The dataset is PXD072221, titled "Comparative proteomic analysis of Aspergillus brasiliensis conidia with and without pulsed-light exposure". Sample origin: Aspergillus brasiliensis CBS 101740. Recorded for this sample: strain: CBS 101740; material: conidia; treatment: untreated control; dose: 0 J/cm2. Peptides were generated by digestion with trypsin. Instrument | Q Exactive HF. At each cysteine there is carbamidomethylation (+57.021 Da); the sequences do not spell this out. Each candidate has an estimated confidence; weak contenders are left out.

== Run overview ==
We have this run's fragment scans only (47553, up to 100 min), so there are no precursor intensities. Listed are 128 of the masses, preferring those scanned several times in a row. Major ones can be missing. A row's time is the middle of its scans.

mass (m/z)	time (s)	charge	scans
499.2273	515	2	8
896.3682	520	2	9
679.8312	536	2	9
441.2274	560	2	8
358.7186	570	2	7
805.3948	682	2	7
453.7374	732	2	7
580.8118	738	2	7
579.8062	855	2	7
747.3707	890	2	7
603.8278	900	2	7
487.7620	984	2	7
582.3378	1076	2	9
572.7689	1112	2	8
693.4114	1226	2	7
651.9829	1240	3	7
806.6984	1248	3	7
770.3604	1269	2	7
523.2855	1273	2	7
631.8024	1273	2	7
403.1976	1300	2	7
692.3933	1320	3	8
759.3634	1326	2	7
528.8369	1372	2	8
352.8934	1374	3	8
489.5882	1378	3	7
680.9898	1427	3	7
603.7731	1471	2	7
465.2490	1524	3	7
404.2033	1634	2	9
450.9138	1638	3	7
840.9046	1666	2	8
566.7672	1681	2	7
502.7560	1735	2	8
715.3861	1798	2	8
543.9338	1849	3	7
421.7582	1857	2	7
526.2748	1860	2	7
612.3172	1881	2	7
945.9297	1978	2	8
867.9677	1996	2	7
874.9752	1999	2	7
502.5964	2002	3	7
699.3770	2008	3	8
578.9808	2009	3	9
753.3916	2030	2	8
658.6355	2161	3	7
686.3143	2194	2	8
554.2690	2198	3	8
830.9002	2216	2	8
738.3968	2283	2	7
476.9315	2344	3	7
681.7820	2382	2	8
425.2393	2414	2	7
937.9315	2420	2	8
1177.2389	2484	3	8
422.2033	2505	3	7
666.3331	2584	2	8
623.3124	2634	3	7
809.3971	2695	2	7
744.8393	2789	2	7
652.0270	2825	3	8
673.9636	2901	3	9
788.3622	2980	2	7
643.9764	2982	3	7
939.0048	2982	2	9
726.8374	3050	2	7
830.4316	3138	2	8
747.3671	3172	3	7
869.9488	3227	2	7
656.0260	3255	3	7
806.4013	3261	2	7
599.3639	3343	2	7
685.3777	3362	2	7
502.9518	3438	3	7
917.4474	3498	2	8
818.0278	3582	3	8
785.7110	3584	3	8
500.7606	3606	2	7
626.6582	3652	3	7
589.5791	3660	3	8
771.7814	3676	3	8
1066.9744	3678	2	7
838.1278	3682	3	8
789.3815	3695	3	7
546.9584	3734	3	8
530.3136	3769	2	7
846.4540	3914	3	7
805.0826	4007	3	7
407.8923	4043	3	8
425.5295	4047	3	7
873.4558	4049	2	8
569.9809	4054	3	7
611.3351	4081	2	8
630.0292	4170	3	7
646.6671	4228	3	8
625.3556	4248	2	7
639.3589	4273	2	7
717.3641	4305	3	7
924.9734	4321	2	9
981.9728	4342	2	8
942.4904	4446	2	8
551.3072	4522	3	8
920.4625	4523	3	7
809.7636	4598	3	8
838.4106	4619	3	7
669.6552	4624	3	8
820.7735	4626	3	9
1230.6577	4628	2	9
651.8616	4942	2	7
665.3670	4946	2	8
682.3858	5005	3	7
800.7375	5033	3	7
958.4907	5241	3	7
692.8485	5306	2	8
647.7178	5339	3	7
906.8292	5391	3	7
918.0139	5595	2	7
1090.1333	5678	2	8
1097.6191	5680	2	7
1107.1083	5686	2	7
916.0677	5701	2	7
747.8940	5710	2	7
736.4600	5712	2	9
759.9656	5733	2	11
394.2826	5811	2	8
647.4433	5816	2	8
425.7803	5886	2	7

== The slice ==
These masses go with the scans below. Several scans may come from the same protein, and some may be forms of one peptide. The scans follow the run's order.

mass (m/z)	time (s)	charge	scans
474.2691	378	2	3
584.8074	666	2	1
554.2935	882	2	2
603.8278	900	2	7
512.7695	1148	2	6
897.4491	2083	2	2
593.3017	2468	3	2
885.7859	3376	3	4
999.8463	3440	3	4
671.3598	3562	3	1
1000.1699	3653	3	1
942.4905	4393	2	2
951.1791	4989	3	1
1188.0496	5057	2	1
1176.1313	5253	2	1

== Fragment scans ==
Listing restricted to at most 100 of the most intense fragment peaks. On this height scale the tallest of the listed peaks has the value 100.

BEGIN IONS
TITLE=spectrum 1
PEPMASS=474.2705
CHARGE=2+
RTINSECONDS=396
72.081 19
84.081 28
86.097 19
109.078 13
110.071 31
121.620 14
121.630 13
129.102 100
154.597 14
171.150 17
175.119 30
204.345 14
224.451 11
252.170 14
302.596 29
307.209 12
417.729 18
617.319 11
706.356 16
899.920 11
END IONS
Top hit: no confident match

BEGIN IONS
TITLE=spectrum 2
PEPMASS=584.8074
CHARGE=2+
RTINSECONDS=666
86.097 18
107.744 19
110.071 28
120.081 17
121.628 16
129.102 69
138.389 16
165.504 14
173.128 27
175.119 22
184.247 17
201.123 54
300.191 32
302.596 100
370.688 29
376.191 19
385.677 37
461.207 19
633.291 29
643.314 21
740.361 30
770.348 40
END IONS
Top hit: SLVVHAADNSR 0.99
Source protein: superoxide dismutase (ASPBRDRAFT_205976, A0A1L9UPX1)
Peak labels: 175.119 y1, 376.191 y3, 633.291 y6, 770.348 y7, 385.677 y7^2+, 201.123 b2, 300.191 b3, 173.128 a2, 86.097 imm. L/I, 110.071 imm. H

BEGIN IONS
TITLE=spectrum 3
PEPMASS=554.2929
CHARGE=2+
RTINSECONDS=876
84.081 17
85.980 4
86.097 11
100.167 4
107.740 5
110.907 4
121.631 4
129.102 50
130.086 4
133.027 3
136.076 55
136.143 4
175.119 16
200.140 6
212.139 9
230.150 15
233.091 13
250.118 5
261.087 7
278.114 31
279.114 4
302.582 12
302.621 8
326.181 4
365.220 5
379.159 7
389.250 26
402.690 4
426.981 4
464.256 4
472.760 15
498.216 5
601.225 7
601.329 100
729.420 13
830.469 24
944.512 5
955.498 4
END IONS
Top hit: YNTKPDLTR 0.99
Source protein: Peptidase M20 dimerisation domain-containing protein (ASPBRDRAFT_164186, A0A1L9U3D3)
Peak labels: 175.119 y1, 389.250 y3, 601.329 y5, 729.420 y6, 365.220 y6^2+, 830.469 y7, 944.512 y8, 472.760 y8^2+, 278.114 b2, 379.159 b3, 261.087 b2-NH3, 250.118 a2, 212.139 int. TK-H2O, 230.150 int. TK, 84.081 imm. K-NH3, 86.097 imm. L/I, 136.076 imm. Y

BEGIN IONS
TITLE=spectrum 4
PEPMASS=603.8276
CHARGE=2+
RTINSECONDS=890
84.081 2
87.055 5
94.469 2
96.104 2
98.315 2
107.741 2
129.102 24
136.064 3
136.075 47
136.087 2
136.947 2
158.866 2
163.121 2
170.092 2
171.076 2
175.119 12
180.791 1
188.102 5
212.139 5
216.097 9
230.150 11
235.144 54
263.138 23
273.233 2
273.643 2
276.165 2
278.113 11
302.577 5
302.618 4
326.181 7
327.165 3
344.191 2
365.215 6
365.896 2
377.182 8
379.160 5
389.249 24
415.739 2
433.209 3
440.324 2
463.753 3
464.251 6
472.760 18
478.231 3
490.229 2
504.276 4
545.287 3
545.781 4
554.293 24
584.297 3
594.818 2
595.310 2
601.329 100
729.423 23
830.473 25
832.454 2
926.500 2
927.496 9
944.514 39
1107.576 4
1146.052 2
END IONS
Against scan 3, this peptide measures about 99.07 Da heavier. Shared peaks include that scan's y1, y3, y5, y6, y6^2+, y7, y8 and y8^2+. Moved by the same mass: that scan's b2 to 377.182 (b3 here), b3 to 478.231 (b4 here).
Top hit: VYNTKPDLTR 0.99
Source protein: Peptidase M20 dimerisation domain-containing protein (ASPBRDRAFT_164186, A0A1L9U3D3)
Peak labels: 175.119 y1, 276.165 y2, 389.249 y3, 504.276 y4, 601.329 y5, 729.423 y6, 365.215 y6^2+, 830.473 y7, 415.739 y7^2+, 944.514 y8, 472.760 y8^2+, 1107.576 y9, 554.293 y9^2+, 263.138 b2, 377.182 b3, 478.231 b4, 584.297 y5-NH3, 926.500 y8-H2O, 463.753 y8-H2O^2+, 464.251 y8-NH3^2+, 545.287 y9-H2O^2+, 545.781 y9-NH3^2+, 235.144 a2, 594.818 prec-H2O^2+, 595.310 prec-NH3^2+, 188.102 int. NT-CO, 212.139 int. TK-H2O, 216.097 int. NT, 230.150 int. TK, 278.113 int. YN, 326.181 int. NTK-H2O, 344.191 int. NTK, 379.160 int. YNT, 84.081 imm. K-NH3, 87.055 imm. N, 136.075 imm. Y

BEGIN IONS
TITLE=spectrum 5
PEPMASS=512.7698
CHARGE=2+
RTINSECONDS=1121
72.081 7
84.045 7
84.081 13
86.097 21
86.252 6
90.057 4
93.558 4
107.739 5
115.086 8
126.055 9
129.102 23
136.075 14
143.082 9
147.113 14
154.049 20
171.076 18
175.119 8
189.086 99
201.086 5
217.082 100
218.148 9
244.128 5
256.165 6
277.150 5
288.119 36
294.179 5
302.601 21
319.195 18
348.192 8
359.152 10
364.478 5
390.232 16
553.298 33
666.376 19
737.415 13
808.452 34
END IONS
Top hit: SEAAIYATAK 0.99
Source protein: Peptidase M20 dimerisation domain-containing protein (ASPBRDRAFT_164186, A0A1L9U3D3)
Peak labels: 147.113 y1, 218.148 y2, 319.195 y3, 390.232 y4, 553.298 y5, 277.150 y5^2+, 666.376 y6, 737.415 y7, 808.452 y8, 217.082 b2, 288.119 b3, 359.152 b4, 129.102 y1-H2O, 189.086 a2, 115.086 int. AA-CO, 143.082 int. AA, 201.086 int. EA, 244.128 int. ATA, 256.165 int. AAI, 348.192 int. AIY, 84.045 imm. E-H2O, 84.081 imm. K-NH3, 86.097 imm. L/I, 136.075 imm. Y

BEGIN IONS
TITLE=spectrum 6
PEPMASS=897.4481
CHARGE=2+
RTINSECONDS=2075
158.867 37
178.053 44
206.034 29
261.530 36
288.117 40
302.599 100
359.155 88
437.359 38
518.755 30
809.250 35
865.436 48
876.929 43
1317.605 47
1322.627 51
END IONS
Against scan 5, this peptide measures about 769.36 Da heavier. Recurring here: that scan's b3 and b4. Moved by the same mass: that scan's y5 to 1322.627 (y11 here).
Top hit: SEAAIYATAKDTLM(ox)HR 0.60
Source protein: Peptidase M20 dimerisation domain-containing protein (ASPBRDRAFT_164186, A0A1L9U3D3), if the peptide is right
Peak labels: 1322.627 y11, 288.117 b3, 359.155 b4

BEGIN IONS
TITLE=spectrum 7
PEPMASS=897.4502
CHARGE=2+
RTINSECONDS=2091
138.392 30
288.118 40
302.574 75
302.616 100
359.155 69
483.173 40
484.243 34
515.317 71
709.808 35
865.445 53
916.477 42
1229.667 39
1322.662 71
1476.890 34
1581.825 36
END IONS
Relative to scan 5, the neutral mass is about 769.36 Da heavier. Recurring here: that scan's b3 and b4. Moved by the same mass: scan 5's y1 to 916.477 (y7 here), y5 to 1322.662 (y11 here).
Top hit: SEAAIYATAKDTLM(ox)HR 0.90
Source protein: Peptidase M20 dimerisation domain-containing protein (ASPBRDRAFT_164186, A0A1L9U3D3)
Peak labels: 916.477 y7, 1322.662 y11, 288.118 b3, 359.155 b4, 865.445 prec-CH4SO^2+

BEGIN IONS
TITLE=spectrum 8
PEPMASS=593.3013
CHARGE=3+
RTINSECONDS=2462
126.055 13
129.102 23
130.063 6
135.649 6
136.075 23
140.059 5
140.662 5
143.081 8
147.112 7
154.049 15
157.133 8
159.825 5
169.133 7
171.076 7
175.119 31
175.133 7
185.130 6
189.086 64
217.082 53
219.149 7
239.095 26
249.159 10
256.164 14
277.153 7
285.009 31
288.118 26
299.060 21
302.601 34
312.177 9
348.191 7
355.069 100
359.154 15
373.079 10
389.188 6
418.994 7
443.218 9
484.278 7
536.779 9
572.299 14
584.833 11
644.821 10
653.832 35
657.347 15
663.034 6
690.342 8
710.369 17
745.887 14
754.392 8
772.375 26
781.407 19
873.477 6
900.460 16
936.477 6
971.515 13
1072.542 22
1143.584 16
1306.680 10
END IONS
Compared with scan 7, the neutral mass is about 16.00 Da lighter. Shared peaks include that scan's b3 and b4. Shifted by that mass: that scan's y7 to 900.460.
Top hit: SEAAIYATAKDTLMHR 0.99
Source protein: Peptidase M20 dimerisation domain-containing protein (ASPBRDRAFT_164186, A0A1L9U3D3)
Peak labels: 175.119 y1, 312.177 y2, 443.218 y3, 657.347 y5, 772.375 y6, 900.460 y7, 971.515 y8, 1072.542 y9, 536.779 y9^2+, 1143.584 y10, 572.299 y10^2+, 653.832 y11^2+, 710.369 y12^2+, 745.887 y13^2+, 781.407 y14^2+, 217.082 b2, 288.118 b3, 359.154 b4, 644.821 y11-H2O^2+, 189.086 a2, 143.081 int. AA, 157.133 int. AI-CO, 185.130 int. AI, 249.159 int. IY-CO, 256.164 int. AAI, 277.153 int. IY, 348.191 int. AIY, 136.075 imm. Y

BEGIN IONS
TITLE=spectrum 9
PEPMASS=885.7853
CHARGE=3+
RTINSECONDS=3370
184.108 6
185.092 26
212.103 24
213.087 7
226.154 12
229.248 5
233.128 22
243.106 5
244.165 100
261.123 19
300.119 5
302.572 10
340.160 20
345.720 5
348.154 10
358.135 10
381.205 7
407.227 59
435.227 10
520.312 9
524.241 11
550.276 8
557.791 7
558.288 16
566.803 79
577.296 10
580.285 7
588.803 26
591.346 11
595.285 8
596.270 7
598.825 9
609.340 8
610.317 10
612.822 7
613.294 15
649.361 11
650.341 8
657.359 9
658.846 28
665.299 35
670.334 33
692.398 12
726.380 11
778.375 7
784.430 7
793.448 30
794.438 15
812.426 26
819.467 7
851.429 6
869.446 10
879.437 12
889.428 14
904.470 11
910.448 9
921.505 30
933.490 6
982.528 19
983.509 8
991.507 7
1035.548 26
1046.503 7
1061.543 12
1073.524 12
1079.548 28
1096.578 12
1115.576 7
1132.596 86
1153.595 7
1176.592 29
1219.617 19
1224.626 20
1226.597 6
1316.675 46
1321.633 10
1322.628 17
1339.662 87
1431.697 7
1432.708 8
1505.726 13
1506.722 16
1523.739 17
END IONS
Top hit: YPSLTIHGINGADPSPNQTTAIYPK 0.99
Source protein: Peptidase M20 dimerisation domain-containing protein (ASPBRDRAFT_164186, A0A1L9U3D3)
Peak labels: 244.165 y2, 407.227 y3, 520.312 y4, 591.346 y5, 692.398 y6, 793.448 y7, 921.505 y8, 1035.548 y9, 1132.596 y10, 566.803 y10^2+, 1219.617 y11, 610.317 y11^2+, 1316.675 y12, 658.846 y12^2+, 1431.697 y13, 261.123 b2, 348.154 b3, 812.426 b7, 869.446 b8, 435.227 b8^2+, 982.528 b9, 1096.578 b10, 1153.595 b11, 577.296 b11^2+, 1224.626 b12, 612.822 b12^2+, 1339.662 b13, 670.334 b13^2+, 1523.739 b15, 226.154 y2-H2O, 904.470 y8-NH3, 1115.576 y10-NH3, 557.791 y10-H2O^2+, 558.288 y10-NH3^2+, 650.341 y12-NH3^2+, 657.359 b6-H2O, 851.429 b8-H2O, 1079.548 b10-NH3, 1321.633 b13-H2O, 1322.628 b13-NH3, 1505.726 b15-H2O, 1506.722 b15-NH3, 233.128 a2, 784.430 a7, 184.108 int. PN-CO, 185.092 int. PS, 212.103 int. PN, 213.087 int. DP, 243.106 int. NQ, 300.119 int. DPS, 340.160 int. PNQ, 358.135 int. NGAD, 524.241 int. PSPNQ, 613.294 int. PNQTTA, 649.361 int. PSLTIH, 1432.708 y13 isotope

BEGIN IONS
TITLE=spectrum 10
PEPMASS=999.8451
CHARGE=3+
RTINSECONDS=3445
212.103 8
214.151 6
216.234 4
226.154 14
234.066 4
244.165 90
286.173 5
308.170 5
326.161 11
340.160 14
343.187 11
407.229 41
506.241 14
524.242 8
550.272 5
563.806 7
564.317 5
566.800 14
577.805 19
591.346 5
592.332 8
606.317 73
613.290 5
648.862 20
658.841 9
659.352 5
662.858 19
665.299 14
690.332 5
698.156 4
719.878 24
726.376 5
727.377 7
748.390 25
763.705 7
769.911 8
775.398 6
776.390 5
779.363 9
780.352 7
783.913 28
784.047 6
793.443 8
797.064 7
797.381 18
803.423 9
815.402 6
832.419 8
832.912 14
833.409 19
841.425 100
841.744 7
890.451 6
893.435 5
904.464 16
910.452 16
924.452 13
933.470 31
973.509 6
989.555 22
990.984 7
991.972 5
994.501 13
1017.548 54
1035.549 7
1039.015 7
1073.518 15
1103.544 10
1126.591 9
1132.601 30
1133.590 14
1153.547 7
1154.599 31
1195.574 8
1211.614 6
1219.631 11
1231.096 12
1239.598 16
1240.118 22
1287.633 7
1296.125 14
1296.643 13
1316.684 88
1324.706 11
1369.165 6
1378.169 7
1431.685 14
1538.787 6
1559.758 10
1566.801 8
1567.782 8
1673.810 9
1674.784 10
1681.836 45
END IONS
Compared with scan 9, the neutral mass is about 342.18 Da heavier. Recurring here: scan 9's y7, y9, y10, y10^2+, y11, y12, y12^2+ and y13. Moved by the same mass, divided by the ion's charge: scan 9's b3 to 690.332 (b5 here), b7 to 1154.599 (b9 here), b8 to 1211.614 (b10 here), b8^2+ to 606.317 (b10^2+ here), b9 to 1324.706 (b11 here).
Top hit: WRYPSLTIHGINGADPSPNQTTAIYPK 0.99
Source protein: Peptidase M20 dimerisation domain-containing protein (ASPBRDRAFT_164186, A0A1L9U3D3)
Peak labels: 244.165 y2, 407.229 y3, 591.346 y5, 793.443 y7, 1035.549 y9, 1132.601 y10, 566.800 y10^2+, 1219.631 y11, 1316.684 y12, 658.841 y12^2+, 1431.685 y13, 1559.758 y15, 1673.810 y16, 990.984 y19^2+, 343.187 b2, 690.332 b5, 803.423 b6, 904.464 b7, 1017.548 b8, 1154.599 b9, 577.805 b9^2+, 1211.614 b10, 606.317 b10^2+, 1324.706 b11, 662.858 b11^2+, 719.878 b12^2+, 748.390 b13^2+, 1566.801 b14, 783.913 b14^2+, 1681.836 b15, 841.425 b15^2+, 933.470 b17^2+, 1039.015 b19^2+, 1153.547 b21^2+, 1239.598 b23^2+, 226.154 y2-H2O, 326.161 b2-NH3, 775.398 b14-NH3^2+, 832.419 b15-H2O^2+, 832.912 b15-NH3^2+, 924.452 b17-H2O^2+, 1195.574 b22-NH3^2+, 1231.096 b23-NH3^2+, 1287.633 b24-NH3^2+, 1369.165 b25-NH3^2+, 989.555 a8, 212.103 int. PN, 286.173 int. TAI, 308.170 int. IHG, 340.160 int. PNQ, 524.242 int. PSPNQ, 613.290 int. PNQTTA, 833.409 b15-NH3^2+ isotope

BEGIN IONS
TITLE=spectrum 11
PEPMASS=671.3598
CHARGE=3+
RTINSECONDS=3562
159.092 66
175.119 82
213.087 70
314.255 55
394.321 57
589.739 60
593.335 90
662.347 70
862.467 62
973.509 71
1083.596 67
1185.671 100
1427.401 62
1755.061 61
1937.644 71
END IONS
Top hit: WTPEVNVLVLQGDKEQR selected as M+1 0.90
Source protein: Uncharacterized protein (ASPBRDRAFT_39781, A0A1L9USK6)
Peak labels: 175.119 y1, 973.509 y8, 1185.671 y10, 593.335 y10^2+, 862.467 y15^2+, 159.092 imm. W

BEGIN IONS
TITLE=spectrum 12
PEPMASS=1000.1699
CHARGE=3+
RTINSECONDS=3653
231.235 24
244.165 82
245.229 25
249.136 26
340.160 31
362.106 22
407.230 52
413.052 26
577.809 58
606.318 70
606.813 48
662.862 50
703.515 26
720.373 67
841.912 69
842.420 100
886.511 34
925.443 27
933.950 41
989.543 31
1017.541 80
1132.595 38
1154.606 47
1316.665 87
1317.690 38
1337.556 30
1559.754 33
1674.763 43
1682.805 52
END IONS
Compared with scan 10, the neutral mass is about 0.97 Da heavier. The peaks in common include scan 10's b9^2+, b10^2+, b11^2+, y2, y3, y10, y12 and y15. Shifted by that mass, divided by the ion's charge: that scan's b12^2+ to 720.373, b15 to 1682.805, b15^2+ to 841.912, b17^2+ to 933.950.
Top hit: WRYPSLTIHGIN(deam)GADPSPNQTTAIYPK 0.90
Source protein: Peptidase M20 dimerisation domain-containing protein (ASPBRDRAFT_164186, A0A1L9U3D3)
Peak labels: 244.165 y2, 407.230 y3, 1132.595 y10, 1316.665 y12, 1559.754 y15, 1017.541 b8, 1154.606 b9, 577.809 b9^2+, 606.318 b10^2+, 662.862 b11^2+, 720.373 b12^2+, 1682.805 b15, 841.912 b15^2+, 933.950 b17^2+, 925.443 b17-NH3^2+, 340.160 int. PNQ, 842.420 b15^2+ isotope

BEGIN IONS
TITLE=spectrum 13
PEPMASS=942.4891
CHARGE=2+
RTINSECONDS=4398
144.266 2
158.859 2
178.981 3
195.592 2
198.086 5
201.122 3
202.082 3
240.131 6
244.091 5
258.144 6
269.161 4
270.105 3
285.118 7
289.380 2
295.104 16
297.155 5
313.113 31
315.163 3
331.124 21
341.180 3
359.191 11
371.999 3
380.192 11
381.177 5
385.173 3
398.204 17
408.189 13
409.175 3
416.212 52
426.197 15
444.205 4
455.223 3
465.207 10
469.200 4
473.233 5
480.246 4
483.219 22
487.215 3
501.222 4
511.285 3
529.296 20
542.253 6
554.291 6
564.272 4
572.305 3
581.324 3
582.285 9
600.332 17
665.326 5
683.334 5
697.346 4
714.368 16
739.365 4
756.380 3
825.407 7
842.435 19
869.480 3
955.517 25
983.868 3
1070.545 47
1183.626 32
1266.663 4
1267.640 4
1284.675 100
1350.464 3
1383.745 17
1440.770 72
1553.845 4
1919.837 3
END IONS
Top hit: EGGSIGVTLDIQNALGPDK 0.99
Source protein: Peptidase M20 dimerisation domain-containing protein (ASPBRDRAFT_164186, A0A1L9U3D3)
Peak labels: 359.191 y3, 416.212 y4, 529.296 y5, 600.332 y6, 714.368 y7, 842.435 y8, 955.517 y9, 1070.545 y10, 1183.626 y11, 1284.675 y12, 1383.745 y13, 1440.770 y14, 1553.845 y15, 244.091 b3, 331.124 b4, 444.205 b5, 501.222 b6, 341.180 y3-H2O, 398.204 y4-H2O, 511.285 y5-H2O, 697.346 y7-NH3, 825.407 y8-NH3, 1266.663 y12-H2O, 313.113 b4-H2O, 426.197 b5-H2O, 483.219 b6-H2O, 582.285 b7-H2O, 683.334 b8-H2O, 473.233 a6, 201.122 int. SI, 202.082 int. GGS, 240.131 int. GSI-H2O, 258.144 int. GSI, 270.105 int. GPD, 315.163 int. GGSI

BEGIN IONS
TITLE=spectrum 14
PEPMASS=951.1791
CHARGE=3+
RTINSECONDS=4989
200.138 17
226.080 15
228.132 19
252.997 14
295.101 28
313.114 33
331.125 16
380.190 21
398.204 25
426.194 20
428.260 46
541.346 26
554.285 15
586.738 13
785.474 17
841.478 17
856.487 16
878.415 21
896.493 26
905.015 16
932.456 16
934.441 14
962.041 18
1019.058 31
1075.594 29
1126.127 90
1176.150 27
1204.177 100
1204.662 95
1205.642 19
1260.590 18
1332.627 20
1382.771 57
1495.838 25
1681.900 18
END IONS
Top hit: EGGSIGVTLDIQNALGPDKSIMLLPVGR selected as M+1 0.20 or EGGSIGVTLDIQN(deam)ALGPDKSIMLLPVGR 0.10
A deamidated peptide is hard to tell from a heavier isotope of the unmodified one.
Source protein: Peptidase M20 dimerisation domain-containing protein (ASPBRDRAFT_164186, A0A1L9U3D3), if the peptide is right
Peak labels under the best match: 428.260 y4, 541.346 y5, 785.474 y7, 1382.771 y13, 1495.838 y14, 905.015 y17^2+, 1019.058 y19^2+, 1075.594 y20^2+, 1126.127 y21^2+, 1204.177 y23^2+, 331.125 b4, 896.493 y17-NH3^2+, 226.080 b3-H2O, 313.114 b4-H2O, 426.194 b5-H2O, 398.204 int. GPDK

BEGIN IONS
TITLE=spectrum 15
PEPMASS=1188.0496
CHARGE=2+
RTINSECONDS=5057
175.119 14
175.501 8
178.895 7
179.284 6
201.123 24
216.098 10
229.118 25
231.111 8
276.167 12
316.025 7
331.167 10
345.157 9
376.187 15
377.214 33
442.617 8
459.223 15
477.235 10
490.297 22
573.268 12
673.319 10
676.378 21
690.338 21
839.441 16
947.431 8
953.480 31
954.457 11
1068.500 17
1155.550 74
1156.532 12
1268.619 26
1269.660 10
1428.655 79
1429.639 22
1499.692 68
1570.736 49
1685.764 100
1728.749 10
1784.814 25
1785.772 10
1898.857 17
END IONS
Top hit: DIFTNVDAACISDNYWLTTR 0.99
Source protein: Peptidase M20 dimerisation domain-containing protein (ASPBRDRAFT_164186, A0A1L9U3D3)
Peak labels: 175.119 y1, 276.167 y2, 377.214 y3, 490.297 y4, 676.378 y5, 839.441 y6, 953.480 y7, 1068.500 y8, 1155.550 y9, 1268.619 y10, 1428.655 y11, 1499.692 y12, 1570.736 y13, 1685.764 y14, 1784.814 y15, 1898.857 y16, 229.118 b2, 376.187 b3, 477.235 b4, 690.338 b6, 947.431 b9, 459.223 b4-H2O, 573.268 b5-H2O, 673.319 b6-NH3, 201.123 a2, 216.098 int. TN, 345.157 int. ACI

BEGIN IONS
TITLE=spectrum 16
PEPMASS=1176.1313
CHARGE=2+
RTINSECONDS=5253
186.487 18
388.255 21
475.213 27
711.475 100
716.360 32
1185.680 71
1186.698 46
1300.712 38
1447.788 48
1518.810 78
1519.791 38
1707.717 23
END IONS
Top hit: IVDSAFTVAFDPVYDPLLAAVK 0.90
Source protein: Methionine aminopeptidase 2 (ASPBRDRAFT_66336, A0A1L9UIE1)
Peak labels: 388.255 y4, 711.475 y7, 1185.680 y11, 1300.712 y12, 1447.788 y13, 1518.810 y14, 716.360 b7-H2O

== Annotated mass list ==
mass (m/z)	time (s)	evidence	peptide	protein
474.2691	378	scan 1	no label	-
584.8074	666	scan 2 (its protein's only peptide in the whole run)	SLVVHAADNSR	superoxide dismutase (A0A1L9UPX1) (rests on one peptide)
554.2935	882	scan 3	YNTKPDLTR	Peptidase M20 dimerisation domain-containing protein (A0A1L9U3D3)
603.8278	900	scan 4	VYNTKPDLTR	Peptidase M20 dimerisation domain-containing protein (A0A1L9U3D3)
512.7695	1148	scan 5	SEAAIYATAK	Peptidase M20 dimerisation domain-containing protein (A0A1L9U3D3)
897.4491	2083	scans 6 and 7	SEAAIYATAKDTLM(ox)HR	Peptidase M20 dimerisation domain-containing protein (A0A1L9U3D3)
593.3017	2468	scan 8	SEAAIYATAKDTLMHR	Peptidase M20 dimerisation domain-containing protein (A0A1L9U3D3)
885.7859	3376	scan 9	YPSLTIHGINGADPSPNQTTAIYPK	Peptidase M20 dimerisation domain-containing protein (A0A1L9U3D3)
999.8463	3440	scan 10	WRYPSLTIHGINGADPSPNQTTAIYPK	Peptidase M20 dimerisation domain-containing protein (A0A1L9U3D3)
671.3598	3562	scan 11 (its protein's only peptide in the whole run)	WTPEVNVLVLQGDKEQR selected as M+1	Uncharacterized protein (A0A1L9USK6) (rests on one peptide)
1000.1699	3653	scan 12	WRYPSLTIHGIN(deam)GADPSPNQTTAIYPK	Peptidase M20 dimerisation domain-containing protein (A0A1L9U3D3)
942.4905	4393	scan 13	EGGSIGVTLDIQNALGPDK	Peptidase M20 dimerisation domain-containing protein (A0A1L9U3D3)
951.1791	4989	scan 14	EGGSIGVTLDIQNALGPDKSIMLLPVGR selected as M+1 (only a guess)	Peptidase M20 dimerisation domain-containing protein (A0A1L9U3D3), if the peptide is right
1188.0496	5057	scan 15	DIFTNVDAACISDNYWLTTR	Peptidase M20 dimerisation domain-containing protein (A0A1L9U3D3)
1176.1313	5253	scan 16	IVDSAFTVAFDPVYDPLLAAVK	Methionine aminopeptidase 2 (A0A1L9UIE1)

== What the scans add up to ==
- Scans 3, 4, 5, 7, 8, 9, 10, 12, 13 and 15: 8 peptides of Peptidase M20 dimerisation domain-containing protein (ASPBRDRAFT_164186, A0A1L9U3D3). These scans cover residues 143-162, 260-302 and 372-400 of its 443 residues. Scans 6 and 14 may belong here too.